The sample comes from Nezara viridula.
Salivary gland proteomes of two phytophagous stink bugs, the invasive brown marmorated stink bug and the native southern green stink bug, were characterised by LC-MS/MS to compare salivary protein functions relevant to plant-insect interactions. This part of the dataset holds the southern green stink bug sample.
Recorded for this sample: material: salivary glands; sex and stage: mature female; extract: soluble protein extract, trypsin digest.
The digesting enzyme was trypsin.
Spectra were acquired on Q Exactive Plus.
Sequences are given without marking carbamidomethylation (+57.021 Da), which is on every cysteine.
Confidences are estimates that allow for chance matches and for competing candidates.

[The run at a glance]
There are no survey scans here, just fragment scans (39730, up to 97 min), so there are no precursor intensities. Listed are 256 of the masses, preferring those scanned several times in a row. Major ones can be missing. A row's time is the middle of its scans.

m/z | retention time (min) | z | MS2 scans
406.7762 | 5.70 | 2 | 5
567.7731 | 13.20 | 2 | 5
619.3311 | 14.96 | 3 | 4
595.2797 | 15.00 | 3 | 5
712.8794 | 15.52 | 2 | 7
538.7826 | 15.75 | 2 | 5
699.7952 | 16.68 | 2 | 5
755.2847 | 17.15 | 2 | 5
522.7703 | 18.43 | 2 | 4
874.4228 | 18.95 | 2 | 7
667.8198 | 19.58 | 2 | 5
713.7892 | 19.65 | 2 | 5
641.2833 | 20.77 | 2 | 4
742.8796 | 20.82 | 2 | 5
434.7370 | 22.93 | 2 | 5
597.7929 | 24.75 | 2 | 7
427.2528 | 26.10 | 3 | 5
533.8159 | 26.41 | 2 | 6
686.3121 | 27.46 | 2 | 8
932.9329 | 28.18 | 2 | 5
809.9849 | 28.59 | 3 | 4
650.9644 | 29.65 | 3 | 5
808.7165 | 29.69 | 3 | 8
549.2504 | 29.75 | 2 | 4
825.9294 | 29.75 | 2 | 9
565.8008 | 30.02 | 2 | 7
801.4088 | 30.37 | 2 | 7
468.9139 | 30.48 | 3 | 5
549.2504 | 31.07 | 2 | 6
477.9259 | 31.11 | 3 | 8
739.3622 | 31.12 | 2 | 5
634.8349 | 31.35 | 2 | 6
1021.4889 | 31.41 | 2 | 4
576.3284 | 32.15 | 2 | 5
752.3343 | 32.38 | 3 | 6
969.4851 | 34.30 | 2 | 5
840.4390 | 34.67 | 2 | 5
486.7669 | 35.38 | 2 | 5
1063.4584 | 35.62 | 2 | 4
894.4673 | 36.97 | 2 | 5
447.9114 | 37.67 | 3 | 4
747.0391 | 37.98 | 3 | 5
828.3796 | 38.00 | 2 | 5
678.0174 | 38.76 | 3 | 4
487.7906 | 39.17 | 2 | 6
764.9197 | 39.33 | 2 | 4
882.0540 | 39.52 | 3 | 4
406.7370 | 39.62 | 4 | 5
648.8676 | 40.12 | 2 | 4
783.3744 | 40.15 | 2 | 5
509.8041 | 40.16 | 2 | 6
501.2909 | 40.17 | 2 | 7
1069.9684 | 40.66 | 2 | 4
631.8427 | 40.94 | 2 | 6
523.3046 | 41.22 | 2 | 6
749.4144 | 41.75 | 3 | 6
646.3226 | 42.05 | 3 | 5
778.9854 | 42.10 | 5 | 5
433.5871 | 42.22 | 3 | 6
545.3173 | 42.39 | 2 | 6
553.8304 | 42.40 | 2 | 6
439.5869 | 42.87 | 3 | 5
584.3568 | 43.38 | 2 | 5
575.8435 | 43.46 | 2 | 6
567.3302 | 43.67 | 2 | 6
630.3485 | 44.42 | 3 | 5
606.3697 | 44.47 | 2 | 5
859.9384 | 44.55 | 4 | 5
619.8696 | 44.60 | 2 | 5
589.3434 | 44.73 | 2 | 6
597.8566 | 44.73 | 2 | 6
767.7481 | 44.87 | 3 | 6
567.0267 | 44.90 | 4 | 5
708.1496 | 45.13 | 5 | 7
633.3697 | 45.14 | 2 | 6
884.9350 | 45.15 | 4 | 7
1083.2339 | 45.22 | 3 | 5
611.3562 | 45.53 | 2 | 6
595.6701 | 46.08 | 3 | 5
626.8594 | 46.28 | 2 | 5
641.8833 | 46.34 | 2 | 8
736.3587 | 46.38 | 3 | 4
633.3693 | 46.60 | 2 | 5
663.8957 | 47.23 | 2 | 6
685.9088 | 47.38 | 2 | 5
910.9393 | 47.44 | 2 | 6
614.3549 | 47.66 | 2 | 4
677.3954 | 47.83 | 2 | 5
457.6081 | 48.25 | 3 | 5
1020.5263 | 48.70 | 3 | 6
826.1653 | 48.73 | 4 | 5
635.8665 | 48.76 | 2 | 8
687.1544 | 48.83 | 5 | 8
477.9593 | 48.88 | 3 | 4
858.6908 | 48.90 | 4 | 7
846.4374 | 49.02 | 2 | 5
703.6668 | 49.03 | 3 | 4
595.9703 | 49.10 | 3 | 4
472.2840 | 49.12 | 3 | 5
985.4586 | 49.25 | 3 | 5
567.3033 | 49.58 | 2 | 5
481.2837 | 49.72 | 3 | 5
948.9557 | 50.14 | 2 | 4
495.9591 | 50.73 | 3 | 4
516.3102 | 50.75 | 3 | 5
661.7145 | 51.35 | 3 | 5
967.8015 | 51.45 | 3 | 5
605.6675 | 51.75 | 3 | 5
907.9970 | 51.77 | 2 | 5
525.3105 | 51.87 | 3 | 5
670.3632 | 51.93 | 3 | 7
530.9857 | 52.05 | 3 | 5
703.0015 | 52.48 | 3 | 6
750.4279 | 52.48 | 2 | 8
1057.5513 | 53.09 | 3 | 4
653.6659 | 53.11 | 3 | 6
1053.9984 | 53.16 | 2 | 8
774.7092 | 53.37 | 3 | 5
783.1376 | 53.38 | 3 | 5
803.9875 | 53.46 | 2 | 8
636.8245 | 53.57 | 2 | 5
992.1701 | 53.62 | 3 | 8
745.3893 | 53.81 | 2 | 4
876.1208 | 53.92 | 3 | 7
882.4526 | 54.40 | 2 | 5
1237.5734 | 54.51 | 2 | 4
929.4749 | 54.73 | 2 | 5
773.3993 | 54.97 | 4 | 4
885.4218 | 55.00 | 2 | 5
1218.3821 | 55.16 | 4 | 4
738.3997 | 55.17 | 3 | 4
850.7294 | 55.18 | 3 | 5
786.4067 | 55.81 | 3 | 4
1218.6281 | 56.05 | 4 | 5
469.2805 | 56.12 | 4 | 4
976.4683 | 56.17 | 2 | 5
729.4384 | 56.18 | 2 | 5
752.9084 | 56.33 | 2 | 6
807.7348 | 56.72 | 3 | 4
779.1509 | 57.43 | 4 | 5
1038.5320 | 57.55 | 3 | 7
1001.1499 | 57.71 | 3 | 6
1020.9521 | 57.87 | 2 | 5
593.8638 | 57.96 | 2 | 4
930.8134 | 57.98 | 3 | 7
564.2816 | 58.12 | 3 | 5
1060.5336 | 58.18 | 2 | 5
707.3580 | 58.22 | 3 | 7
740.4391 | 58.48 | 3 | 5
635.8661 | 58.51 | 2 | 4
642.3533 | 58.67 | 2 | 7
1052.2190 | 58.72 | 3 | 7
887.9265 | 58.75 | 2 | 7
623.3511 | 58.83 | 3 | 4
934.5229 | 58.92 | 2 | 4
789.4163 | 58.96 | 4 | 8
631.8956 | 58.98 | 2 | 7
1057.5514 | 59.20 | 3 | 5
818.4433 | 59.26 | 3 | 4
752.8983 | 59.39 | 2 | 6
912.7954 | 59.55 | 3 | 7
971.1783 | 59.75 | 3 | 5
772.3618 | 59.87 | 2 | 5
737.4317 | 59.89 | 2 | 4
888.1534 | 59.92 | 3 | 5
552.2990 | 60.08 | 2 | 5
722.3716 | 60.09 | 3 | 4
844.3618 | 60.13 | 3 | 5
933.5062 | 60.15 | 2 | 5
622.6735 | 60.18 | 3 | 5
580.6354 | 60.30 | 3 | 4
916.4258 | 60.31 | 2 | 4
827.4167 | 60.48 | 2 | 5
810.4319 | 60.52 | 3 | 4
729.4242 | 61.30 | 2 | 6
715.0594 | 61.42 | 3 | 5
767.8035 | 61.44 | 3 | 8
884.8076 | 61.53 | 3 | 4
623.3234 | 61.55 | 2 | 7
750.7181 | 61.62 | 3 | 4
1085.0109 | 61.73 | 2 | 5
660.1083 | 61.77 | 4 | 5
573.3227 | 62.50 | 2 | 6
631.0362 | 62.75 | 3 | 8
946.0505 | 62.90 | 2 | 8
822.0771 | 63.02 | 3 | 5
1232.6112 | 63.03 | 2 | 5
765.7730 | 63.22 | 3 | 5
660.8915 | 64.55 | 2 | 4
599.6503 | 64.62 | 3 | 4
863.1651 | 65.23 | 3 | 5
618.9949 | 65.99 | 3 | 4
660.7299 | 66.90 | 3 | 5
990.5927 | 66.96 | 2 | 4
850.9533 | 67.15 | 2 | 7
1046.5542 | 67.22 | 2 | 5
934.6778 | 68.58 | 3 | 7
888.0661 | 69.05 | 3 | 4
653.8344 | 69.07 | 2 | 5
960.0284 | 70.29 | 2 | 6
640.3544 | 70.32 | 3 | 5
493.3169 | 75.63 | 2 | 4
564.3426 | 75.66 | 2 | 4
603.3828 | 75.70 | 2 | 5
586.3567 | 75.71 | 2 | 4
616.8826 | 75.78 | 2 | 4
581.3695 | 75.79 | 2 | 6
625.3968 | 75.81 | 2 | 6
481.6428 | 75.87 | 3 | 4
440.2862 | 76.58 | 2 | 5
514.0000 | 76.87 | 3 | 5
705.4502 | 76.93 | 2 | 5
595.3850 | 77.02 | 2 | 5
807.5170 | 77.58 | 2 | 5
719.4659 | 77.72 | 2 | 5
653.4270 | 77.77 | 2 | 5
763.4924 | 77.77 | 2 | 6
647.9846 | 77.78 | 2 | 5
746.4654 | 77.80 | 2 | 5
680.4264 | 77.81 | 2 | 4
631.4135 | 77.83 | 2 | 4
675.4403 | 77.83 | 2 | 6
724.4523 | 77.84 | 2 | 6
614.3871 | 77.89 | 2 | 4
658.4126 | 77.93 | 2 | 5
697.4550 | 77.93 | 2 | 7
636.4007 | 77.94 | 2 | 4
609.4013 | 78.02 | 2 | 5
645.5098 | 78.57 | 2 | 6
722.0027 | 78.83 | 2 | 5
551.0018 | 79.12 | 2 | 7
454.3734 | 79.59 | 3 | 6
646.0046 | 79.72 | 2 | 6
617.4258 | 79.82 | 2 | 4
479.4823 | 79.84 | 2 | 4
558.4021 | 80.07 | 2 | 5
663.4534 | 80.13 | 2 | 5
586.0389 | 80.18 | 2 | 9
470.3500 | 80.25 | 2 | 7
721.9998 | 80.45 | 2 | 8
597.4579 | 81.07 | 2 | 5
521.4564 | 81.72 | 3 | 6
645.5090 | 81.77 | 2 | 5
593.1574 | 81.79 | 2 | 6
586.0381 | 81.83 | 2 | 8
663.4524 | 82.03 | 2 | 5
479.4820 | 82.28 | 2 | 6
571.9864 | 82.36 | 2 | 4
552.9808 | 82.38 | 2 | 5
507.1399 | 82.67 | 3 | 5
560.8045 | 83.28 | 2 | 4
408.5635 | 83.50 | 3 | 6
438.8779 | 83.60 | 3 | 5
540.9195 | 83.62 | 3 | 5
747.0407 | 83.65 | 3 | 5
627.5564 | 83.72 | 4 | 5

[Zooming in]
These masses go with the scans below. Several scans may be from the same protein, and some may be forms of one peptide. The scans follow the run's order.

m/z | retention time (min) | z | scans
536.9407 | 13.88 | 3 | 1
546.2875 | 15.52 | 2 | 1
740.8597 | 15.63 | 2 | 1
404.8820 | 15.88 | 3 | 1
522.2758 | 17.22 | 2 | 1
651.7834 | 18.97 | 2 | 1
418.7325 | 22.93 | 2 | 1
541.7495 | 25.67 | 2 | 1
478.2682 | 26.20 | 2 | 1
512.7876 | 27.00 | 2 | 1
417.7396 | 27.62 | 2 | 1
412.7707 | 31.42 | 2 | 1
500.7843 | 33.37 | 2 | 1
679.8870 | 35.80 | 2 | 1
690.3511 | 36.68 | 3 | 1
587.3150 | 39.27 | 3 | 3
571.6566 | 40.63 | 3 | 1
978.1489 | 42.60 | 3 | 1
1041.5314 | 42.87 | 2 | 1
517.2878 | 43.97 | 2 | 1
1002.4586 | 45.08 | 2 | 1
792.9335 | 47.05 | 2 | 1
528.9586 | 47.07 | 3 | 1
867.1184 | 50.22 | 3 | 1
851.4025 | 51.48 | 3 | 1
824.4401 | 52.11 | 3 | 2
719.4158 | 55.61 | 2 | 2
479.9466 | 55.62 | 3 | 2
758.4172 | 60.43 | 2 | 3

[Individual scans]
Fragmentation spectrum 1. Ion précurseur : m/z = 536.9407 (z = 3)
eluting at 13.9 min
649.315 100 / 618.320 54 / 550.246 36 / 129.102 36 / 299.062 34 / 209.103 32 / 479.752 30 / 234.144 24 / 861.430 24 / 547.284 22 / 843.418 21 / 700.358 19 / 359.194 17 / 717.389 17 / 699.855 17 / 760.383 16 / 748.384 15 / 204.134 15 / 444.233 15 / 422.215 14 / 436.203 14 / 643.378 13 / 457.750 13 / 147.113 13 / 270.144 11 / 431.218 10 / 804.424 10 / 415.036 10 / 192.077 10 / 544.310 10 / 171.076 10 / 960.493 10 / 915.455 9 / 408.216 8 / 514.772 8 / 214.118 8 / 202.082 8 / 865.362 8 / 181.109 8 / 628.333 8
Top candidate: KLDTTSNTVVNSDSK
Posterior probability: 99%
Also possible: none
Source protein: Ribosomal L1 domain-containing protein 1 (NEZAVI_LOCUS1153, A0A9P0H034)
Fragment assignments:
  129.10 y(1)-18
  147.11 y(1)
  202.08 internal-SN
  214.12 internal-VN
  234.14 y(2)
  422.22 b(8)-18^2+
  431.22 b(8)^2+
  436.20 y(4)
  550.25 y(5)
  628.33 b(6)-18
  649.32 y(6)
  748.38 y(7)
  760.38 b(7)
  843.42 b(8)-18
  861.43 b(8)
  960.49 b(9)

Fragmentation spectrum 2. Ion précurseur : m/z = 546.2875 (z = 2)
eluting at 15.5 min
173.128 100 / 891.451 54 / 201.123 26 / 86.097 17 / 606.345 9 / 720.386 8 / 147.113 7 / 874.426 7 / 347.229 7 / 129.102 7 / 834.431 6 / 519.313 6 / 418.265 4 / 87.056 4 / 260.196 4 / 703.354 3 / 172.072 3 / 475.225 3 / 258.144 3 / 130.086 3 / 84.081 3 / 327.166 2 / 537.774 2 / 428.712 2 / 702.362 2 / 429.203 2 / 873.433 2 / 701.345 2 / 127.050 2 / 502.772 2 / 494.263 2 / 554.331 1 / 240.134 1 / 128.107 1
Top candidate: SLGNNSTASLK
Posterior probability: 99%
Also possible: none
Source protein: Ribosomal L1 domain-containing protein 1 (NEZAVI_LOCUS1153, A0A9P0H034)
Fragment assignments:
  84.08 immonium K-17
  86.10 immonium L/I
  87.06 immonium N
  129.10 y(1)-18
  130.09 y(1)-17
  147.11 y(1)
  172.07 internal-GN
  173.13 a(2)
  201.12 b(2)
  240.13 b(3)-18
  258.14 b(3)
  260.20 y(2)
  347.23 y(3)
  418.27 y(4)
  494.26 y(10)-17^2+
  502.77 y(10)^2+
  519.31 y(5)
  537.77 prec-17^2+
  606.35 y(6)
  703.35 y(7)-17
  720.39 y(7)
  834.43 y(8)
  873.43 y(9)-18
  874.43 y(9)-17
  891.45 y(9)

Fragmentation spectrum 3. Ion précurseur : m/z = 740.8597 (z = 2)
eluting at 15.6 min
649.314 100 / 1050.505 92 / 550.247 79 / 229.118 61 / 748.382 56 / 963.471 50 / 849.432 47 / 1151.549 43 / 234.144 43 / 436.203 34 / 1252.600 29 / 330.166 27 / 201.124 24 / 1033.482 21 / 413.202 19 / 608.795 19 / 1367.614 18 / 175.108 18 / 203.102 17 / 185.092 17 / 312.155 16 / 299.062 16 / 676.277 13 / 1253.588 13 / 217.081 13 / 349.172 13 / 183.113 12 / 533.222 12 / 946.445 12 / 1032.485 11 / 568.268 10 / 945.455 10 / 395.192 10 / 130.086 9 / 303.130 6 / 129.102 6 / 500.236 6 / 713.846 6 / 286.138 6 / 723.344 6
Compared with scan 1, this peptide measures about 128.10 Da lighter. Shared peaks include scan 1's y(2), y(4), y(5), y(6) and y(7).
Top candidate: LDTTSNTVVNSDSK
Posterior probability: 99%
Also possible: none
Source protein: Ribosomal L1 domain-containing protein 1 (NEZAVI_LOCUS1153, A0A9P0H034)
Fragment assignments:
  129.10 y(1)-18
  130.09 y(1)-17
  175.11 internal-TT-28
  185.09 internal-TT-18
  201.12 a(2)
  203.10 internal-TT
  217.08 internal-DT
  229.12 b(2)
  234.14 y(2)
  303.13 internal-TSN
  312.16 b(3)-18
  330.17 b(3)
  349.17 y(3)
  413.20 b(4)-18
  436.20 y(4)
  500.24 b(5)-18
  533.22 y(5)-17
  550.25 y(5)
  649.31 y(6)
  748.38 y(7)
  849.43 y(8)
  945.46 y(9)-18
  946.45 y(9)-17
  963.47 y(9)
  1032.49 y(10)-18
  1033.48 y(10)-17
  1050.51 y(10)
  1151.55 y(11)
  1252.60 y(12)
  1367.61 y(13)

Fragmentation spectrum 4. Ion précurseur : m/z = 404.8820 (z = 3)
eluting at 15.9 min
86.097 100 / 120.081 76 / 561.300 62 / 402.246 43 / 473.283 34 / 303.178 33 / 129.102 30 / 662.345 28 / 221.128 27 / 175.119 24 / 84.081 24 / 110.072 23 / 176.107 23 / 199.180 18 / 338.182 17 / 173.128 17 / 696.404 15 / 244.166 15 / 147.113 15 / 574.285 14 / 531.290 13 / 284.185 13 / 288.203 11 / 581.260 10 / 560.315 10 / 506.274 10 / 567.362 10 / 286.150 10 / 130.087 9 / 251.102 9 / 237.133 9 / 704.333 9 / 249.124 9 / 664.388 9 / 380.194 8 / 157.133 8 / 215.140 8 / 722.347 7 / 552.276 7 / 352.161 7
Top candidate: TVHVDTSAVQR
Posterior probability: 99%
Also possible: none
Source protein: GAE domain-containing protein (NEZAVI_LOCUS12051, A0A9P0HK01)
Fragment assignments:
  110.07 immonium H
  173.13 a(2)
  175.12 y(1)
  286.15 y(2)-17
  303.18 y(2)
  338.18 b(3)
  352.16 internal-HVD
  402.25 y(3)
  473.28 y(4)
  552.28 b(5)
  560.32 y(5)
  722.35 b(7)-18

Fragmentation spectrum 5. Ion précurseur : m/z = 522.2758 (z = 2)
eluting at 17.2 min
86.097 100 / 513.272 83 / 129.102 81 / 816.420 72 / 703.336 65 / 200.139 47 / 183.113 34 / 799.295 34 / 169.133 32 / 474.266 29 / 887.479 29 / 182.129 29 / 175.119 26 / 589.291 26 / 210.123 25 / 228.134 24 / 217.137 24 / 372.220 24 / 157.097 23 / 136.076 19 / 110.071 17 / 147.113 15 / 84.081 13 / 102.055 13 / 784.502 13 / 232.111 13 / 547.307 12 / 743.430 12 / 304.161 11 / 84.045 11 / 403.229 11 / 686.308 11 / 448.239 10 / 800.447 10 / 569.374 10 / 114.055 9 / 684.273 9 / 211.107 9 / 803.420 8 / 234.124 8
Top candidate: QVINDAVER
Posterior probability: 99%
Also possible: none
Source protein: GAE domain-containing protein (NEZAVI_LOCUS12051, A0A9P0HK01)
Fragment assignments:
  84.05 immonium E-18
  86.10 immonium L/I
  102.06 immonium E
  175.12 y(1)
  200.14 a(2)
  210.12 b(2)-18
  211.11 b(2)-17
  228.13 b(2)
  304.16 y(2)
  403.23 y(3)
  474.27 y(4)
  513.27 prec-18^2+
  589.29 y(5)
  686.31 y(6)-17
  703.34 y(6)
  816.42 y(7)

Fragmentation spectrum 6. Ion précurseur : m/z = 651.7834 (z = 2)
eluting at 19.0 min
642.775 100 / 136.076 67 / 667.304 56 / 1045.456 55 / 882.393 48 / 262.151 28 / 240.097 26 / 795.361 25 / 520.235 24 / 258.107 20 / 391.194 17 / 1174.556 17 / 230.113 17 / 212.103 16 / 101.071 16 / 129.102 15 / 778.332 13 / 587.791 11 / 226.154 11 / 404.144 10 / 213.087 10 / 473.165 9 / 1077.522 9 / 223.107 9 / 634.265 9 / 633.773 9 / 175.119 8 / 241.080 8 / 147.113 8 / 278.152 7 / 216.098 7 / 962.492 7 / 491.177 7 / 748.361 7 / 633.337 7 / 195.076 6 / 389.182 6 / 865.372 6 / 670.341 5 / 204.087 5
Top candidate: QEYSQFEESR
Posterior probability: 99%
Also possible: none
Source protein: Ribosomal L1 domain-containing protein 1 (NEZAVI_LOCUS1153, A0A9P0H034)
Fragment assignments:
  101.07 a(1)
  136.08 immonium Y
  175.12 y(1)
  216.10 internal-SQ
  230.11 a(2)
  240.10 b(2)-18
  241.08 b(2)-17
  258.11 b(2)
  262.15 y(2)
  389.18 y(6)-18^2+
  391.19 y(3)
  404.14 b(3)-17
  491.18 b(4)-17
  520.24 y(4)
  642.78 prec-18^2+
  667.30 y(5)
  778.33 y(6)-17
  795.36 y(6)
  865.37 y(7)-17
  882.39 y(7)
  1045.46 y(8)
Further peaks fit a co-eluting peptide: KPDTIDVQQMK, 2+, precursor 651.84. Ions: y(1) 147.11, b(2) 226.15, y(2) 278.15, y(5) 633.34, b(6) 670.34, y(6) 748.36, y(8) 962.49, y(9) 1077.52

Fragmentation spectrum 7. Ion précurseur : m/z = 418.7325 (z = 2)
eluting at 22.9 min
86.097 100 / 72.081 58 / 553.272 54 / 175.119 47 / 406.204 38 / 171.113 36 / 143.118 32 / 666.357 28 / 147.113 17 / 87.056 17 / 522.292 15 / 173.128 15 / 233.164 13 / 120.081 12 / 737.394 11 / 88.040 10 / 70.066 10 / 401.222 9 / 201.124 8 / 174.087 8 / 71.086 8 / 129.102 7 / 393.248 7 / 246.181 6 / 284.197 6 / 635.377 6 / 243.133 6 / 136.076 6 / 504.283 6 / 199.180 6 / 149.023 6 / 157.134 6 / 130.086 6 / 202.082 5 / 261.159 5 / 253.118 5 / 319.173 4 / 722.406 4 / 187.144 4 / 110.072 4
Top candidate: VAIFSSGR
Posterior probability: 85%
Also possible: none
Source protein: Ribosomal L1 domain-containing protein 1 (NEZAVI_LOCUS1153, A0A9P0H034)
Fragment assignments:
  72.08 immonium V
  86.10 immonium L/I
  120.08 immonium F
  143.12 a(2)
  171.11 b(2)
  175.12 y(1)
  233.16 internal-IF-28
  261.16 internal-IF
  284.20 b(3)
  319.17 y(3)
  406.20 y(4)
  553.27 y(5)
  666.36 y(6)
  737.39 y(7)

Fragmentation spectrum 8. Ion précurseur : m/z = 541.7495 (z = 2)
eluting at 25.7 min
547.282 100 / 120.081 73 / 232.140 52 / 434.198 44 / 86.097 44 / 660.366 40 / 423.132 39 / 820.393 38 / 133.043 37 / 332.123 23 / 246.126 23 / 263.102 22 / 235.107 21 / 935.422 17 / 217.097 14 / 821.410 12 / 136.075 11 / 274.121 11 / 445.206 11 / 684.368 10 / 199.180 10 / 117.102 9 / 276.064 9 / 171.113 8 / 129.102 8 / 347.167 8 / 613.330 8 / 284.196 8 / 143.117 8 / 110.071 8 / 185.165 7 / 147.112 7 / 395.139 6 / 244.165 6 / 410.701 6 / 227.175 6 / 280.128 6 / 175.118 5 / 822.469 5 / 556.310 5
Top candidate: FDCIISDGR
Posterior probability: 99%
Also possible: none
Source protein: Ribosomal L1 domain-containing protein 1 (NEZAVI_LOCUS1153, A0A9P0H034)
Fragment assignments:
  86.10 immonium L/I
  120.08 immonium F
  133.04 immonium C(cam)
  175.12 y(1)
  199.18 internal-II-28
  227.18 internal-II
  232.14 y(2)
  235.11 a(2)
  246.13 internal-CI-28
  263.10 b(2)
  274.12 internal-CI
  276.06 internal-DC
  347.17 y(3)
  395.14 a(3)
  410.70 y(7)^2+
  423.13 b(3)
  434.20 y(4)
  547.28 y(5)
  660.37 y(6)
  820.39 y(7)
  935.42 y(8)

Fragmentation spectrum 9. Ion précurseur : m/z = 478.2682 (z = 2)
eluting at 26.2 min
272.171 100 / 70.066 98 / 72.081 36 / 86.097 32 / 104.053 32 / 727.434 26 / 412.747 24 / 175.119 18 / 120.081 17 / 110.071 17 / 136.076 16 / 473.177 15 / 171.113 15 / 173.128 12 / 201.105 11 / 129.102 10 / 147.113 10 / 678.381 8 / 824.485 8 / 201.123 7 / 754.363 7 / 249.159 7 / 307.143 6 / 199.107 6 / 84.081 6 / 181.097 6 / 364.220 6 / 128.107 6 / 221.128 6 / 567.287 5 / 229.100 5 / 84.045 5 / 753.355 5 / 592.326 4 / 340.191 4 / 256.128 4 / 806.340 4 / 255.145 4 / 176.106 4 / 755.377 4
Top candidate: MPPLEIQK
Posterior probability: 85%
Also possible: none
Source protein: GAE domain-containing protein (NEZAVI_LOCUS12051, A0A9P0HK01)
Fragment assignments:
  70.07 immonium P
  84.05 immonium E-18
  84.08 immonium K-17
  86.10 immonium L/I
  104.05 immonium M
  129.10 y(1)-18
  147.11 y(1)
  201.11 a(2)
  229.10 b(2)
  364.22 y(6)^2+
  412.75 y(7)^2+
  678.38 internal-PPLEIQ
  727.43 y(6)
  824.49 y(7)

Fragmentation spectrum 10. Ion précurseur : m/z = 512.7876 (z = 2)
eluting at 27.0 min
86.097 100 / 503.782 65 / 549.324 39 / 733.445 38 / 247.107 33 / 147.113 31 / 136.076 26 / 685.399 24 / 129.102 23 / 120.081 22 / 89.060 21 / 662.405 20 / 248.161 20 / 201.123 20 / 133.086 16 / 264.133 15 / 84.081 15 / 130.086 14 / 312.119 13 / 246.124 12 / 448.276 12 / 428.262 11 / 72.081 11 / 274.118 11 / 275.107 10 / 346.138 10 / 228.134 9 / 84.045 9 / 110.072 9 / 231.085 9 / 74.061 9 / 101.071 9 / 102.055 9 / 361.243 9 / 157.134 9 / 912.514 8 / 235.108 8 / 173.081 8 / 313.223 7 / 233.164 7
Top candidate: QYALTSLTK
Posterior probability: 99%
Also possible: none
Source protein: GAE domain-containing protein (NEZAVI_LOCUS12051, A0A9P0HK01)
Fragment assignments:
  74.06 immonium T
  84.05 immonium Q-17
  84.08 immonium K-17
  86.10 immonium L/I
  101.07 a(1)
  129.10 y(1)-18
  130.09 y(1)-17
  136.08 immonium Y
  147.11 y(1)
  201.12 internal-SL
  235.11 internal-YA
  248.16 y(2)
  264.13 a(2)
  274.12 b(2)-18
  346.14 b(3)-17
  361.24 y(3)
  448.28 y(4)
  503.78 prec-18^2+
  549.32 y(5)
  662.41 y(6)
  733.45 y(7)

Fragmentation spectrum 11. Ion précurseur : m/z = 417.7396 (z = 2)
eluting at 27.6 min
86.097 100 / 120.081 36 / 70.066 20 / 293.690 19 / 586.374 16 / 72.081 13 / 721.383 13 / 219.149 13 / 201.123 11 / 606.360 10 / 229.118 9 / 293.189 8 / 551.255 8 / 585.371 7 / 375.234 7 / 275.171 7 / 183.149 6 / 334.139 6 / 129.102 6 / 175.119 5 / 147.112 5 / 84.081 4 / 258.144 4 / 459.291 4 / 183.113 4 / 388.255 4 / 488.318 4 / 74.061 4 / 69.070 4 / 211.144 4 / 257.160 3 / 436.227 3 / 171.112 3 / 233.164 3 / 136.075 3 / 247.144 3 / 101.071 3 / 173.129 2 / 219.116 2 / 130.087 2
Top candidate: IDFALQK
Posterior probability: 99%
Also possible: none
Source protein: GAE domain-containing protein (NEZAVI_LOCUS12051, A0A9P0HK01)
Fragment assignments:
  84.08 immonium K-17
  86.10 immonium L/I
  101.07 immonium Q
  120.08 immonium F
  129.10 y(1)-18
  130.09 y(1)-17
  147.11 y(1)
  201.12 a(2)
  229.12 b(2)
  257.16 y(2)-18
  258.14 y(2)-17
  275.17 y(2)
  334.14 internal-DFA
  388.26 y(3)
  459.29 y(4)
  606.36 y(5)
  721.38 y(6)

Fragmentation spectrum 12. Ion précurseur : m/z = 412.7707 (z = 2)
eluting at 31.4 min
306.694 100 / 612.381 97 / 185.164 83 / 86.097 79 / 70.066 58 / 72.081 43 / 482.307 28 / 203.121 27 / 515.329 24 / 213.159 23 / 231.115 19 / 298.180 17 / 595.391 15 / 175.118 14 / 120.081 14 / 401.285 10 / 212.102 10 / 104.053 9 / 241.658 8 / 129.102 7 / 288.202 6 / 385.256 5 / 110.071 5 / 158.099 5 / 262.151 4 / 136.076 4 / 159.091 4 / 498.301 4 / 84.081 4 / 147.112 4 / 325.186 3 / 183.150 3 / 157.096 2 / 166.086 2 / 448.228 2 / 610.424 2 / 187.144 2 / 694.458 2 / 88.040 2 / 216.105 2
Top candidate: LVPNLLR
Posterior probability: 98%
Also possible: none
Source protein: GAE domain-containing protein (NEZAVI_LOCUS12051, A0A9P0HK01)
Fragment assignments:
  70.07 immonium P
  72.08 immonium V
  86.10 immonium L/I
  175.12 y(1)
  185.16 a(2)
  212.10 internal-PN
  213.16 b(2)
  288.20 y(2)
  298.18 y(5)-17^2+
  306.69 y(5)^2+
  325.19 internal-PNL
  401.29 y(3)
  498.30 y(4)-17
  515.33 y(4)
  612.38 y(5)

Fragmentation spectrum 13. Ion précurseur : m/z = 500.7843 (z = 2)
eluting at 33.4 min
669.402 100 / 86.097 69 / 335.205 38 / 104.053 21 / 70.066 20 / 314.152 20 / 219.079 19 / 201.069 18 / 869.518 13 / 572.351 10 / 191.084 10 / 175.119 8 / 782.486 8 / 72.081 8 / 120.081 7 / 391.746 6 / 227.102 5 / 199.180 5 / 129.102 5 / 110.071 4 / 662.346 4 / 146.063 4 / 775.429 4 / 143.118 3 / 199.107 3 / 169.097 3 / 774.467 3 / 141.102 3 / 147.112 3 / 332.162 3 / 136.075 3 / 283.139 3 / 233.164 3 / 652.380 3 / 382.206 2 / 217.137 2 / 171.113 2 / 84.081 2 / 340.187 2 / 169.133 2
Top candidate: MSLPANVLR
Posterior probability: 99%
Also possible: none
Source protein: Ribosomal L1 domain-containing protein 1 (NEZAVI_LOCUS1153, A0A9P0H034)
Fragment assignments:
  70.07 immonium P
  72.08 immonium V
  86.10 immonium L/I
  104.05 immonium M
  141.10 internal-PA-28
  169.10 internal-PA
  175.12 y(1)
  191.08 a(2)
  201.07 b(2)-18
  219.08 b(2)
  283.14 internal-PAN
  314.15 b(3)-18
  332.16 b(3)
  335.21 y(6)^2+
  382.21 internal-PANV
  391.75 y(7)^2+
  572.35 y(5)
  652.38 y(6)-17
  669.40 y(6)
  782.49 y(7)
  869.52 y(8)

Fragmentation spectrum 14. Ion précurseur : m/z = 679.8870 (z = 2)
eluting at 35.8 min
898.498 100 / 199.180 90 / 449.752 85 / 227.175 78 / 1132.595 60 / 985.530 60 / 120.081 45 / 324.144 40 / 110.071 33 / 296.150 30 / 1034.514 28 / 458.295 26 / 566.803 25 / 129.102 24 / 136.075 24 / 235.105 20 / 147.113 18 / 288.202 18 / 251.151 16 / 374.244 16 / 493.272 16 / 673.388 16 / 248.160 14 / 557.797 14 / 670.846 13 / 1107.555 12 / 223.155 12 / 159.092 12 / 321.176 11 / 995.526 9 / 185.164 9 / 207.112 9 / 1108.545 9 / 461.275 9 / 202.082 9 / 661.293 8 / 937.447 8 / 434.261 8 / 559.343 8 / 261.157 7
Top candidate: LLFSPQNTPITK
Posterior probability: 99%
Also possible: none
Source protein: GAE domain-containing protein (NEZAVI_LOCUS12051, A0A9P0HK01)
Fragment assignments:
  120.08 immonium F
  129.10 y(1)-18
  147.11 y(1)
  199.18 a(2)
  207.11 internal-FS-28
  227.18 b(2)
  235.11 internal-FS
  248.16 y(2)
  374.24 b(3)
  449.75 y(8)^2+
  458.30 y(4)
  461.28 b(4)
  493.27 y(9)^2+
  557.80 y(10)-18^2+
  559.34 y(5)
  566.80 y(10)^2+
  673.39 y(6)
  898.50 y(8)
  985.53 y(9)
  1132.60 y(10)

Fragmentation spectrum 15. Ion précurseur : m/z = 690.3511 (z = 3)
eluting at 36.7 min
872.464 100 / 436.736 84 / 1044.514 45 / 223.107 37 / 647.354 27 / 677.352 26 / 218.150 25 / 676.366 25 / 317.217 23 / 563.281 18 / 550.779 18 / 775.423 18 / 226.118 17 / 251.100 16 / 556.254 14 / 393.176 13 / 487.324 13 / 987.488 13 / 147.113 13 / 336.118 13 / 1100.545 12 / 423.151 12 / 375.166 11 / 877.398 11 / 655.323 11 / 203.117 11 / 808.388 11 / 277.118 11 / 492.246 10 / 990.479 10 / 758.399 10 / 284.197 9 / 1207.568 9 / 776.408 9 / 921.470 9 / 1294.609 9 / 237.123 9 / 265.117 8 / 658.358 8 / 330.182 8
Top candidate: not identified

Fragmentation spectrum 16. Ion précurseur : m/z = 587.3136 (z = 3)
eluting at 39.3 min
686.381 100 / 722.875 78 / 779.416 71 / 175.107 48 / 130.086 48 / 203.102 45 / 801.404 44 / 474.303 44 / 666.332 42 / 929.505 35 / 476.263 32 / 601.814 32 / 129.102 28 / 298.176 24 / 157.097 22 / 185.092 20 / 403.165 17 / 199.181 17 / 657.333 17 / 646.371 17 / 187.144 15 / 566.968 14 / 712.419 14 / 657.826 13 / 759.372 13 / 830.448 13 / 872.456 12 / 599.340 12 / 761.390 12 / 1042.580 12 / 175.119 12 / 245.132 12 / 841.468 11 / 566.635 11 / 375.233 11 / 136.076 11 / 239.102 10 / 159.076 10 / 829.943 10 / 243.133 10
Top candidate: TTILECLKDPDVSIR
Posterior probability: 99%
Also possible: none
Source protein: GAE domain-containing protein (NEZAVI_LOCUS12051, A0A9P0HK01)
Fragment assignments:
  175.11 a(2)
  175.12 y(1)
  185.09 b(2)-18
  203.10 b(2)
  243.13 internal-LE
  298.18 b(3)-18
  375.23 y(3)
  403.17 internal-LEC
  474.30 y(4)
  601.81 y(10)^2+
  657.33 y(11)-18^2+
  657.83 y(11)-17^2+
  666.33 y(11)^2+
  686.38 y(6)
  722.88 y(12)^2+
  779.42 y(13)^2+
  801.40 y(7)
  829.94 y(14)^2+
  830.45 y(14)^2+ iso1
  929.51 y(8)
  1042.58 y(9)
Further peaks fit a co-eluting peptide: KLDEIIEASDGIMVAR, 3+, precursor 587.31. Ions: y(4) 476.26, b(5) 599.34, y(6) 646.37, b(6) 712.42, b(7) 841.47

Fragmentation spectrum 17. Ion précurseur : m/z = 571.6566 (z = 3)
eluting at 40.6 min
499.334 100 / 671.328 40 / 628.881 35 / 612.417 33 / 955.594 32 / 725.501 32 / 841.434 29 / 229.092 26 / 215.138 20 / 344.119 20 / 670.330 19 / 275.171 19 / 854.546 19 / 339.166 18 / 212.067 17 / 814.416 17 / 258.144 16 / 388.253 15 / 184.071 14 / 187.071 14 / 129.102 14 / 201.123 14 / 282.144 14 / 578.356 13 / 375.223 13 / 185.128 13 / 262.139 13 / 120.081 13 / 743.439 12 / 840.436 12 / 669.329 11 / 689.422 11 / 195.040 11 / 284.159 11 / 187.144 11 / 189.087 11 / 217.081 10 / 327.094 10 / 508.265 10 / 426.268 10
Top candidate: NNDITSITEIIPVRK
Posterior probability: 99%
Also possible: none
Source protein: Ribosomal L1 domain-containing protein 1 (NEZAVI_LOCUS1153, A0A9P0H034)
Fragment assignments:
  129.10 y(1)-18
  187.14 internal-IT-28
  189.09 internal-TS
  201.12 internal-SI
  212.07 b(2)-17
  215.14 internal-IT
  229.09 b(2)
  327.09 b(3)-17
  344.12 b(3)
  499.33 y(4)
  578.36 y(10)^2+
  612.42 y(5)
  628.88 y(11)^2+
  725.50 y(6)
  854.55 y(7)
  955.59 y(8)

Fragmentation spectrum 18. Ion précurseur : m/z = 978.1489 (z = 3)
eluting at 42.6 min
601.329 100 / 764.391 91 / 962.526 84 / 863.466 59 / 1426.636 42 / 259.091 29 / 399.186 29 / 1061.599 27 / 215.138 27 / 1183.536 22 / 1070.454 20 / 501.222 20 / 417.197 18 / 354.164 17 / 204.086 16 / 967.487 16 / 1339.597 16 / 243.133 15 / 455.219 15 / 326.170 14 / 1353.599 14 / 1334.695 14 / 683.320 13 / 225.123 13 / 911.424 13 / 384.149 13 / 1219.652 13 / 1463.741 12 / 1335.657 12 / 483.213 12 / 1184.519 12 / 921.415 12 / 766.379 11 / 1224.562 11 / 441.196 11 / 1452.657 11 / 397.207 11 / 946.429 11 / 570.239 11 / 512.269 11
Top candidate: EIEEPVEDEISTVQDGTVVVYPSGNVK
Posterior probability: 90%
Also possible: none
Source protein: Ribosomal L1 domain-containing protein 1 (NEZAVI_LOCUS1153, A0A9P0H034)
Fragment assignments:
  215.14 a(2)
  225.12 b(2)-18
  243.13 b(2)
  259.09 internal-EE
  326.17 internal-EPV
  354.16 b(3)-18
  441.20 internal-PVED
  483.21 b(4)-18
  501.22 b(4)
  570.24 internal-PVEDE
  601.33 y(6)
  683.32 internal-PVEDEI
  764.39 y(7)
  863.47 y(8)
  962.53 y(9)
  1061.60 y(10)
  1070.45 b(9)
  1183.54 b(10)
  1219.65 y(12)
  1334.70 y(13)
  1353.60 b(12)-18
  1452.66 b(13)-18

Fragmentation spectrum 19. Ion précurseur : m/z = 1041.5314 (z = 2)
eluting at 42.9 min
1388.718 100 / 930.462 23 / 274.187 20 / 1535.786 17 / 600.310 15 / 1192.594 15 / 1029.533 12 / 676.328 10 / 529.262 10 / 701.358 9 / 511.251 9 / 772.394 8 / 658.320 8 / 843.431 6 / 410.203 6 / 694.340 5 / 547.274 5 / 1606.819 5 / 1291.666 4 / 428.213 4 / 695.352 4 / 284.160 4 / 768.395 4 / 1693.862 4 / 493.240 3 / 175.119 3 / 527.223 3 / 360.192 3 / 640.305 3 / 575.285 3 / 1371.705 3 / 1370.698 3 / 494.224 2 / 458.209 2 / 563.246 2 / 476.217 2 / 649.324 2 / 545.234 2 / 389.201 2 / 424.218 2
Top candidate: TSLSSAFPVYVSAATPNDVR
Posterior probability: 99%
Also possible: none
Source protein: Ribosomal L1 domain-containing protein 1 (NEZAVI_LOCUS1153, A0A9P0H034)
Fragment assignments:
  175.12 y(1)
  274.19 y(2)
  284.16 b(3)-18
  360.19 internal-PVY
  389.20 b(4)
  529.26 b(6)-18
  547.27 b(6)
  600.31 y(5)
  676.33 b(7)-18
  694.34 b(7)
  701.36 y(6)
  768.40 y(14)^2+
  772.39 y(7)
  843.43 y(8)
  930.46 y(9)
  1029.53 y(10)
  1192.59 y(11)
  1291.67 y(12)
  1370.70 y(13)-18
  1371.71 y(13)-18 iso1
  1388.72 y(13)
  1535.79 y(14)
  1606.82 y(15)

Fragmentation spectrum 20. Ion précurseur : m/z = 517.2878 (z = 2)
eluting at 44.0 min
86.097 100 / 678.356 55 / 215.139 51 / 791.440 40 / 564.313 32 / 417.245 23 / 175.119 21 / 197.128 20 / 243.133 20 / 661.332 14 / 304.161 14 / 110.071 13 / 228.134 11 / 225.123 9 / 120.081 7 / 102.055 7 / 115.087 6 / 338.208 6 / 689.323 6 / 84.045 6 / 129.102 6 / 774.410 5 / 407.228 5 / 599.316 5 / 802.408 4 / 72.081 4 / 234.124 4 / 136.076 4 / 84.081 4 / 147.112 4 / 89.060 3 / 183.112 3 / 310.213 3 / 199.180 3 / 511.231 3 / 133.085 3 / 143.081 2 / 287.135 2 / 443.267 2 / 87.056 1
Top candidate: ELLNFLER
Posterior probability: 99%
Also possible: none
Source protein: GAE domain-containing protein (NEZAVI_LOCUS12051, A0A9P0HK01)
Fragment assignments:
  84.05 immonium E-18
  86.10 immonium L/I
  87.06 immonium N
  102.06 a(1)
  120.08 immonium F
  175.12 y(1)
  215.14 a(2)
  225.12 b(2)-18
  228.13 internal-LN
  243.13 b(2)
  287.14 y(2)-17
  304.16 y(2)
  338.21 b(3)-18
  417.25 y(3)
  564.31 y(4)
  599.32 b(5)-18
  661.33 y(5)-17
  678.36 y(5)
  774.41 y(6)-17
  791.44 y(6)

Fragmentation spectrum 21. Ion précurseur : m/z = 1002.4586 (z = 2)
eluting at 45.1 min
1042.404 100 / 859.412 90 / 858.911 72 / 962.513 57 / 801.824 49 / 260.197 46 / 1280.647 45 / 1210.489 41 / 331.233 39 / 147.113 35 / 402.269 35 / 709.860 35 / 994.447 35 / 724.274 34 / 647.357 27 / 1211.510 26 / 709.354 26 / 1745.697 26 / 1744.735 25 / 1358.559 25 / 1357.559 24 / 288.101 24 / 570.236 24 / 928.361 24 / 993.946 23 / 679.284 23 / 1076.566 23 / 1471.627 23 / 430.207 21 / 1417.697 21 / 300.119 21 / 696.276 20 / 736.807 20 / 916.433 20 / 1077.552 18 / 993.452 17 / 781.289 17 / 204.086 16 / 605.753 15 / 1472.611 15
Top candidate: [Acetyl]-MNPSDHGFNPAFNMAAIK
Posterior probability: 99%
Also possible: none
Source protein: GAE domain-containing protein (NEZAVI_LOCUS12051, A0A9P0HK01)
Fragment assignments:
  147.11 y(1)
  260.20 y(2)
  288.10 b(2)
  300.12 internal-PSD
  331.23 y(3)
  402.27 y(4)
  430.21 internal-FNPA
  570.24 b(10)^2+
  605.75 b(11)^2+
  647.36 y(6)
  679.28 b(12)^2+
  696.28 a(6)
  709.35 y(13)^2+
  709.86 y(13)^2+ iso1
  724.27 b(6)
  781.29 b(7)
  801.82 b(14)^2+
  858.91 y(16)^2+
  859.41 y(16)^2+ iso1
  928.36 b(8)
  962.51 y(9)
  993.45 prec-18^2+
  993.95 prec-17^2+
  994.45 prec-17^2+ iso1
  1042.40 b(9)
  1076.57 y(10)
  1210.49 b(11)
  1280.65 y(12)
  1357.56 b(12)
  1358.56 b(12) iso1
  1417.70 y(13)
  1471.63 b(13)
  1744.74 b(16)

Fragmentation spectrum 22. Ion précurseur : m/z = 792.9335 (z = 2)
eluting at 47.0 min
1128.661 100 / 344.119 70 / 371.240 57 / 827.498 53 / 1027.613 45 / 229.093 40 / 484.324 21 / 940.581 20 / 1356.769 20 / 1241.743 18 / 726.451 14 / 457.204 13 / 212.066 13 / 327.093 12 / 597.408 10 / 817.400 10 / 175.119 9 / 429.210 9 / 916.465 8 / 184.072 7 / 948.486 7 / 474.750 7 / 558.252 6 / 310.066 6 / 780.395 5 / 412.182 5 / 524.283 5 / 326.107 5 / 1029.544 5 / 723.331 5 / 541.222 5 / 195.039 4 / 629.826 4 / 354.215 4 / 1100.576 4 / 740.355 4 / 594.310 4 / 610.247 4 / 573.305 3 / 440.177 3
Relative to scan 17, this peptide measures about 128.10 Da lighter. Shared peaks include scan 17's b(2) and b(3). Shifted by that mass: scan 17's y(4) to 371.24 (y(3) here), y(5) to 484.32 (y(4) here), y(6) to 597.41 (y(5) here), y(7) to 726.45 (y(6) here), y(8) to 827.50 (y(7) here).
Top candidate: NNDITSITEIIPVR
Posterior probability: 99%
Also possible: none
Source protein: Ribosomal L1 domain-containing protein 1 (NEZAVI_LOCUS1153, A0A9P0H034)
Fragment assignments:
  175.12 y(1)
  212.07 b(2)-17
  229.09 b(2)
  326.11 b(3)-18
  327.09 b(3)-17
  344.12 b(3)
  354.22 y(3)-17
  371.24 y(3)
  429.21 a(4)
  440.18 b(4)-17
  457.20 b(4)
  484.32 y(4)
  541.22 b(5)-17
  558.25 b(5)
  597.41 y(5)
  726.45 y(6)
  740.36 b(7)-18
  827.50 y(7)
  940.58 y(8)
  1027.61 y(9)
  1128.66 y(10)
  1241.74 y(11)
  1356.77 y(12)

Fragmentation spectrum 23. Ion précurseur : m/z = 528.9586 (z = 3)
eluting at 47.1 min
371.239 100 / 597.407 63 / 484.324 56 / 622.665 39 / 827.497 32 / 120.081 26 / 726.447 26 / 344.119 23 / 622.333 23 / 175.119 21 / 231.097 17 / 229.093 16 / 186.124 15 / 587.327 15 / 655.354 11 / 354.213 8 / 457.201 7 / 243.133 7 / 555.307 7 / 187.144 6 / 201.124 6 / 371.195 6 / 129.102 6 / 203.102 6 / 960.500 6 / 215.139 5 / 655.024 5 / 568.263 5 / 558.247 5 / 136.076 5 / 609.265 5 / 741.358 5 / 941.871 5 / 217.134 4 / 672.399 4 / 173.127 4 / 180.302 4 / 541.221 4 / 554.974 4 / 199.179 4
Same neutral mass as scan 22, in a different charge state and at about the same time. Recurring here: scan 22's b(4), b(5), y(1), y(3), y(4), y(5), y(6) and y(7).
Top candidate: NNDITSITEIIPVR
Posterior probability: 99%
Also possible: none
Source protein: Ribosomal L1 domain-containing protein 1 (NEZAVI_LOCUS1153, A0A9P0H034)
Fragment assignments:
  173.13 internal-SI-28
  175.12 y(1)
  186.12 y(3)^2+
  187.14 internal-IT-28
  201.12 internal-SI
  203.10 internal-TE-28
  215.14 internal-IT
  229.09 b(2)
  231.10 internal-TE
  243.13 internal-EI
  344.12 b(3)
  354.21 y(3)-17
  371.24 y(3)
  457.20 b(4)
  484.32 y(4)
  541.22 b(5)-17
  558.25 b(5)
  597.41 y(5)
  726.45 y(6)
  827.50 y(7)

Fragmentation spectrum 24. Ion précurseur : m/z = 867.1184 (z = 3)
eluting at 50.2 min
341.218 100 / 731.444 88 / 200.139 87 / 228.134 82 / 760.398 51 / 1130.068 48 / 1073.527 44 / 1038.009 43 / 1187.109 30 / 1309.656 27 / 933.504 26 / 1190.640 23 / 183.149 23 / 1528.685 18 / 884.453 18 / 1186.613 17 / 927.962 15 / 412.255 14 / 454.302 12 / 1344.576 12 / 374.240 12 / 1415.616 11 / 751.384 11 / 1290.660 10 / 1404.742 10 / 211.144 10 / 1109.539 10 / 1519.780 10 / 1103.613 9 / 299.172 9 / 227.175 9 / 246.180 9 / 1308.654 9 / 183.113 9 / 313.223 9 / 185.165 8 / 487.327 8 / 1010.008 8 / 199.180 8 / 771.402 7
Top candidate: NLILAGYSPEHDVSGISDPFLQVK
Posterior probability: 99%
Also possible: none
Source protein: GAE domain-containing protein (NEZAVI_LOCUS12051, A0A9P0HK01)
Fragment assignments:
  199.18 internal-LI-28
  200.14 a(2)
  227.18 internal-LI
  228.13 b(2)
  246.18 y(2)
  313.22 a(3)
  341.22 b(3)
  374.24 y(3)
  454.30 b(4)
  487.33 y(4)
  731.44 y(6)
  771.40 y(14)^2+
  884.45 y(16)^2+
  927.96 y(17)^2+
  933.50 y(8)
  1038.01 y(19)^2+
  1073.53 y(20)^2+
  1103.61 y(10)
  1130.07 y(21)^2+
  1186.61 y(22)^2+
  1187.11 y(22)^2+ iso1
  1190.64 y(11)
  1404.74 y(13)

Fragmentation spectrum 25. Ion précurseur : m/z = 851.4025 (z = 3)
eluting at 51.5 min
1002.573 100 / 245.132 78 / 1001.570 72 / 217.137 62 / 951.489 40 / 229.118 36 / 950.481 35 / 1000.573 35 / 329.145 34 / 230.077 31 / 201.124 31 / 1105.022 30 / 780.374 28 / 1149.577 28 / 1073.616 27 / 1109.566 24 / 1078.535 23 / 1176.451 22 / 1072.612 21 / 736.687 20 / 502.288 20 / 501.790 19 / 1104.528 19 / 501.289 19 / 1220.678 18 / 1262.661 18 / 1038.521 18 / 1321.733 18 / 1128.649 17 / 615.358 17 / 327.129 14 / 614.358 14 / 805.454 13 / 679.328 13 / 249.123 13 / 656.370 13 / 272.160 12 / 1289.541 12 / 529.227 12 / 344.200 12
Top candidate: NDVEASEAMNDILAQVATNTETSK as its M+1 isotope
Posterior probability: 90%
Also possible: none
Source protein: GAE domain-containing protein (NEZAVI_LOCUS12051, A0A9P0HK01)
Fragment assignments:
  230.08 b(2)
  272.16 internal-VAT
  329.15 b(3)
  529.23 b(5)
  679.33 y(6)
  780.37 y(7)
  950.48 y(9)
  951.49 y(9) iso1
  1078.54 y(10)
  1149.58 y(11)
  1176.45 b(11)
  1262.66 y(12)
  1289.54 b(12)

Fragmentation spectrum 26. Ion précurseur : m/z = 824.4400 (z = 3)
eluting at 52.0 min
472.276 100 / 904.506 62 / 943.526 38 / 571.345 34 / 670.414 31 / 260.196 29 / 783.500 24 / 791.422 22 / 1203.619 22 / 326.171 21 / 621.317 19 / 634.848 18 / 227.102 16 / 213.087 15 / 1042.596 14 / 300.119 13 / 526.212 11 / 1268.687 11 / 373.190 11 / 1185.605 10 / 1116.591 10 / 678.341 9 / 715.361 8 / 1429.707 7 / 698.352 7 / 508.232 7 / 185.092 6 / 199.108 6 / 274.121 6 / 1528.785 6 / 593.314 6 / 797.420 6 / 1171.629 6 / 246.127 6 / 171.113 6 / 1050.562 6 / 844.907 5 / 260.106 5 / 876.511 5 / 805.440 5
Top candidate: VALPHCILPDSPEVCLVVPDLK
Posterior probability: 99%
Also possible: none
Source protein: Ribosomal L1 domain-containing protein 1 (NEZAVI_LOCUS1153, A0A9P0H034)
Fragment assignments:
  171.11 b(2)
  185.09 internal-SP
  199.11 internal-PE-28
  213.09 internal-PD
  227.10 internal-PE
  246.13 internal-CI-28
  260.11 internal-VC
  260.20 y(2)
  274.12 internal-CI
  300.12 internal-PDS
  326.17 internal-LPD
  373.19 internal-VCL
  472.28 y(4)
  508.23 internal-LPHC
  526.21 internal-PDSPE
  571.35 y(5)
  593.31 b(11)-18^2+
  621.32 internal-PHCIL
  634.85 y(11)^2+
  670.41 y(6)
  678.34 b(6)
  698.35 internal-PEVCLV
  715.36 b(13)^2+
  783.50 y(7)
  791.42 b(7)
  844.91 b(15)^2+
  876.51 a(8)
  904.51 b(8)
  943.53 y(8)
  1042.60 y(9)
  1116.59 b(10)
  1171.63 y(10)
  1185.61 b(11)-18
  1203.62 b(11)
  1268.69 y(11)
  1429.71 b(13)
  1528.79 b(14)

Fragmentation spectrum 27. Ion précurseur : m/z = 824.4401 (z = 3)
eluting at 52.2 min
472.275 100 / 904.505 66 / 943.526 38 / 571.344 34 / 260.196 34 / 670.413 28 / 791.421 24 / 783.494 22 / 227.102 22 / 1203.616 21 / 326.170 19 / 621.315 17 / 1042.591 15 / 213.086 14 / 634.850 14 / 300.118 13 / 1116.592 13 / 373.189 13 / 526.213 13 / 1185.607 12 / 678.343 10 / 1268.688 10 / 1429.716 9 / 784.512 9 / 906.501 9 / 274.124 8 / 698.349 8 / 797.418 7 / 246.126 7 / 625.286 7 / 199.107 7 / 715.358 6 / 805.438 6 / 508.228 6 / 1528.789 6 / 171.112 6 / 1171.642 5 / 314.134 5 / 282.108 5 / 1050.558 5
Same precursor as scan 26 and at about the same time. The peaks in common include that scan's y(5), y(6), y(7), y(8), y(9), y(10), y(11) and y(11)^2+.
Top candidate: VALPHCILPDSPEVCLVVPDLK
Posterior probability: 99%
Also possible: none
Source protein: Ribosomal L1 domain-containing protein 1 (NEZAVI_LOCUS1153, A0A9P0H034)
Fragment assignments:
  171.11 b(2)
  199.11 internal-PE-28
  213.09 internal-PD
  227.10 internal-PE
  246.13 internal-CI-28
  260.20 y(2)
  274.12 internal-CI
  282.11 internal-PDS-18
  300.12 internal-PDS
  314.13 internal-SPE
  326.17 internal-LPD
  373.19 internal-VCL
  472.28 y(4)
  526.21 internal-PDSPE
  571.34 y(5)
  621.32 internal-PHCIL
  625.29 internal-PDSPEV
  634.85 y(11)^2+
  670.41 y(6)
  678.34 b(6)
  698.35 internal-PEVCLV
  715.36 b(13)^2+
  783.49 y(7)
  791.42 b(7)
  904.51 b(8)
  943.53 y(8)
  1042.59 y(9)
  1116.59 b(10)
  1171.64 y(10)
  1185.61 b(11)-18
  1203.62 b(11)
  1268.69 y(11)
  1429.72 b(13)
  1528.79 b(14)

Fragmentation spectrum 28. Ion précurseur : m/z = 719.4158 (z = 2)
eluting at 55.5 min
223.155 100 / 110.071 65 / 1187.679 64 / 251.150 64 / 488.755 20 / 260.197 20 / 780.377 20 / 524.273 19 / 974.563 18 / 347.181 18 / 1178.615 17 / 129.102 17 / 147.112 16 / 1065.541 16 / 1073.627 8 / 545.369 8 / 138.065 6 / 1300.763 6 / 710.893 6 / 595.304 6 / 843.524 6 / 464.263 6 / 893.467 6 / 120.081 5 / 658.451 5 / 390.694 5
Top candidate: HINVMNAITALLK
Posterior probability: 99%
Also possible: none
Source protein: Ribosomal L1 domain-containing protein 1 (NEZAVI_LOCUS1153, A0A9P0H034)
Fragment assignments:
  110.07 immonium H
  129.10 y(1)-18
  147.11 y(1)
  223.16 a(2)
  251.15 b(2)
  260.20 y(2)
  347.18 b(3)-18
  390.69 b(7)^2+
  464.26 b(4)
  488.76 b(9)-18^2+
  524.27 b(10)-18^2+
  545.37 y(5)
  595.30 b(5)
  658.45 y(6)
  710.89 prec-17^2+
  780.38 b(7)
  843.52 y(8)
  893.47 b(8)
  974.56 y(9)
  1065.54 b(10)
  1073.63 y(10)
  1178.62 b(11)
  1187.68 y(11)
  1300.76 y(12)

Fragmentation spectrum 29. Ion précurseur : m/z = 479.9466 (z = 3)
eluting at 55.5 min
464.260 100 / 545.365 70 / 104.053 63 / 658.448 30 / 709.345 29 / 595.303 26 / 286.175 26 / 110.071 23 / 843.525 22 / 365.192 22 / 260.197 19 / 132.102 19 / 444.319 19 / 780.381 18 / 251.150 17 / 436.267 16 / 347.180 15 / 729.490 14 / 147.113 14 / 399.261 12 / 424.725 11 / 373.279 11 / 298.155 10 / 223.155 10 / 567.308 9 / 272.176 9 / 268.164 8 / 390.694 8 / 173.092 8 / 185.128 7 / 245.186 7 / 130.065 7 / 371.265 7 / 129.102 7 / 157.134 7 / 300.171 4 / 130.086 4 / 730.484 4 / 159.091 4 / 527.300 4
Same neutral mass as scan 28, in a different charge state and at about the same time. The peaks in common include that scan's b(5), b(7), b(7)^2+, y(1), y(2), y(5), y(6) and y(8).
Top candidate: HINVMNAITALLK
Posterior probability: 99%
Also possible: none
Source protein: Ribosomal L1 domain-containing protein 1 (NEZAVI_LOCUS1153, A0A9P0H034)
Fragment assignments:
  104.05 immonium M
  110.07 immonium H
  129.10 y(1)-18
  130.09 y(1)-17
  147.11 y(1)
  157.13 internal-AI-28
  173.09 internal-TA
  185.13 internal-AI
  223.16 a(2)
  251.15 b(2)
  260.20 y(2)
  268.16 internal-AIT-18
  286.18 internal-AIT
  298.16 b(5)^2+
  347.18 b(3)-18
  365.19 b(3)
  373.28 y(3)
  390.69 b(7)^2+
  399.26 internal-ITAL
  436.27 a(4)
  444.32 y(4)
  464.26 b(4)
  545.37 y(5)
  567.31 a(5)
  595.30 b(5)
  658.45 y(6)
  709.35 b(6)
  729.49 y(7)
  780.38 b(7)
  843.53 y(8)

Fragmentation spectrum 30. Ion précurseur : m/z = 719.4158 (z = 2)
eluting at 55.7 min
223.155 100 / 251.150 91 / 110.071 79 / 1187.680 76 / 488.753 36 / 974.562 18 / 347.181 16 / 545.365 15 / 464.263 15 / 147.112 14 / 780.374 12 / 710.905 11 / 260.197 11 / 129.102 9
The same precursor as scan 28 and at about the same time. Shared peaks include scan 28's b(2), b(4), b(7), y(1), y(2), y(5), y(9) and y(11).
Top candidate: HINVMNAITALLK
Posterior probability: 99%
Also possible: none
Source protein: Ribosomal L1 domain-containing protein 1 (NEZAVI_LOCUS1153, A0A9P0H034)
Fragment assignments:
  110.07 immonium H
  129.10 y(1)-18
  147.11 y(1)
  223.16 a(2)
  251.15 b(2)
  260.20 y(2)
  347.18 b(3)-18
  464.26 b(4)
  488.75 b(9)-18^2+
  545.37 y(5)
  710.91 prec-17^2+
  780.37 b(7)
  974.56 y(9)
  1187.68 y(11)

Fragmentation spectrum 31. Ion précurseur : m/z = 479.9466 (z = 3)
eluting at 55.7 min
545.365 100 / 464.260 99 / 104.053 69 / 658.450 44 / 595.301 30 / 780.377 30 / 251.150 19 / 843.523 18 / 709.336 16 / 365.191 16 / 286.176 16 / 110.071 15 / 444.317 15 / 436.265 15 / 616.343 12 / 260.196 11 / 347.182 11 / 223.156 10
Same precursor as scan 29 and at about the same time. The peaks in common include that scan's b(5), b(6), b(7), y(2), y(4), y(5), y(6) and y(8).
Top candidate: HINVMNAITALLK
Posterior probability: 99%
Also possible: none
Source protein: Ribosomal L1 domain-containing protein 1 (NEZAVI_LOCUS1153, A0A9P0H034)
Fragment assignments:
  104.05 immonium M
  110.07 immonium H
  223.16 a(2)
  251.15 b(2)
  260.20 y(2)
  286.18 internal-AIT
  347.18 b(3)-18
  365.19 b(3)
  436.27 a(4)
  444.32 y(4)
  464.26 b(4)
  545.37 y(5)
  595.30 b(5)
  658.45 y(6)
  709.34 b(6)
  780.38 b(7)
  843.52 y(8)

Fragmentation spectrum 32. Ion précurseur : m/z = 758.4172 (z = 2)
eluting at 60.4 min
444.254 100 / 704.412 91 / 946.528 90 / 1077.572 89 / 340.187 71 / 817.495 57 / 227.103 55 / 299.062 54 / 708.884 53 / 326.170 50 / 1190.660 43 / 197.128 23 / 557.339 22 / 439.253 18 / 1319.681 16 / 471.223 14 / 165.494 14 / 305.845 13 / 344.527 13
Top candidate: VPELMEIFLPATR
Posterior probability: 99%
Also possible: none
Source protein: GAE domain-containing protein (NEZAVI_LOCUS12051, A0A9P0HK01)
Fragment assignments:
  197.13 b(2)
  227.10 internal-PE
  326.17 b(3)
  340.19 internal-PEL
  439.25 b(4)
  444.25 y(4)
  471.22 internal-PELM
  557.34 y(5)
  704.41 y(6)
  708.88 y(12)^2+
  817.50 y(7)
  946.53 y(8)
  1077.57 y(9)
  1190.66 y(10)
  1319.68 y(11)

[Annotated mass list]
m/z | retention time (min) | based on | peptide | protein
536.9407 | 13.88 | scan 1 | KLDTTSNTVVNSDSK | Ribosomal L1 domain-containing protein 1 (A0A9P0H034)
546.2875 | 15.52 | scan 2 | SLGNNSTASLK | Ribosomal L1 domain-containing protein 1 (A0A9P0H034)
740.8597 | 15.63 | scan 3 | LDTTSNTVVNSDSK | Ribosomal L1 domain-containing protein 1 (A0A9P0H034)
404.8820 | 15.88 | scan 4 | TVHVDTSAVQR | GAE domain-containing protein (A0A9P0HK01)
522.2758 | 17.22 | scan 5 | QVINDAVER | GAE domain-containing protein (A0A9P0HK01)
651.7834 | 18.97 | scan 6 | QEYSQFEESR | Ribosomal L1 domain-containing protein 1 (A0A9P0H034)
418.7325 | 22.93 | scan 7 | VAIFSSGR | Ribosomal L1 domain-containing protein 1 (A0A9P0H034)
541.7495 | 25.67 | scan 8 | FDCIISDGR | Ribosomal L1 domain-containing protein 1 (A0A9P0H034)
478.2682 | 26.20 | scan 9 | MPPLEIQK | GAE domain-containing protein (A0A9P0HK01)
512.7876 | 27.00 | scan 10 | QYALTSLTK | GAE domain-containing protein (A0A9P0HK01)
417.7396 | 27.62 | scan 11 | IDFALQK | GAE domain-containing protein (A0A9P0HK01)
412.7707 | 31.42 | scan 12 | LVPNLLR | GAE domain-containing protein (A0A9P0HK01)
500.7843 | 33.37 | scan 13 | MSLPANVLR | Ribosomal L1 domain-containing protein 1 (A0A9P0H034)
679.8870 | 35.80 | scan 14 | LLFSPQNTPITK | GAE domain-containing protein (A0A9P0HK01)
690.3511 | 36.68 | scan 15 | unknown | -
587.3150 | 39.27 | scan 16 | TTILECLKDPDVSIR | GAE domain-containing protein (A0A9P0HK01)
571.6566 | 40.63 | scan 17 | NNDITSITEIIPVRK | Ribosomal L1 domain-containing protein 1 (A0A9P0H034)
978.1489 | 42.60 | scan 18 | EIEEPVEDEISTVQDGTVVVYPSGNVK | Ribosomal L1 domain-containing protein 1 (A0A9P0H034)
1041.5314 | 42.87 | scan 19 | TSLSSAFPVYVSAATPNDVR | Ribosomal L1 domain-containing protein 1 (A0A9P0H034)
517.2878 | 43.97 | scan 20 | ELLNFLER | GAE domain-containing protein (A0A9P0HK01)
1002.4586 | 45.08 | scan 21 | [Acetyl]-MNPSDHGFNPAFNMAAIK | GAE domain-containing protein (A0A9P0HK01)
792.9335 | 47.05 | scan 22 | NNDITSITEIIPVR | Ribosomal L1 domain-containing protein 1 (A0A9P0H034)
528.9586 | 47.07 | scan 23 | NNDITSITEIIPVR | Ribosomal L1 domain-containing protein 1 (A0A9P0H034)
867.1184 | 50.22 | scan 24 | NLILAGYSPEHDVSGISDPFLQVK | GAE domain-containing protein (A0A9P0HK01)
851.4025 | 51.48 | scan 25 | NDVEASEAMNDILAQVATNTETSK as its M+1 isotope | GAE domain-containing protein (A0A9P0HK01)
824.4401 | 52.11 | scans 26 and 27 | VALPHCILPDSPEVCLVVPDLK | Ribosomal L1 domain-containing protein 1 (A0A9P0H034)
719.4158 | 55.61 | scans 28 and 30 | HINVMNAITALLK | Ribosomal L1 domain-containing protein 1 (A0A9P0H034)
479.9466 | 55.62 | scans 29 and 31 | HINVMNAITALLK | Ribosomal L1 domain-containing protein 1 (A0A9P0H034)
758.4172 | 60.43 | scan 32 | VPELMEIFLPATR | GAE domain-containing protein (A0A9P0HK01)

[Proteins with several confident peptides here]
- Scans 1, 2, 3, 6, 7, 8, 13, 17, 18, 19, 22, 23, 26, 27, 28, 29, 30 and 31: 13 peptides of Ribosomal L1 domain-containing protein 1 (NEZAVI_LOCUS1153, A0A9P0H034). These scans cover residues 26-36, 69-77, 246-260, 292-304, 339-360, 379-393, 396-405, 411-419, 458-465, 514-533 and 541-567 of its 843 residues.
- Scans 4, 5, 9, 10, 11, 12, 14, 16, 20, 21, 24, 25 and 32: 13 peptides of GAE domain-containing protein (NEZAVI_LOCUS12051, A0A9P0HK01). These scans cover residues 1-27, 148-160, 195-201, 205-228, 239-262, 315-325, 328-342, 364-371, 804-824, 876-883 and 993-999 of its 1096 residues.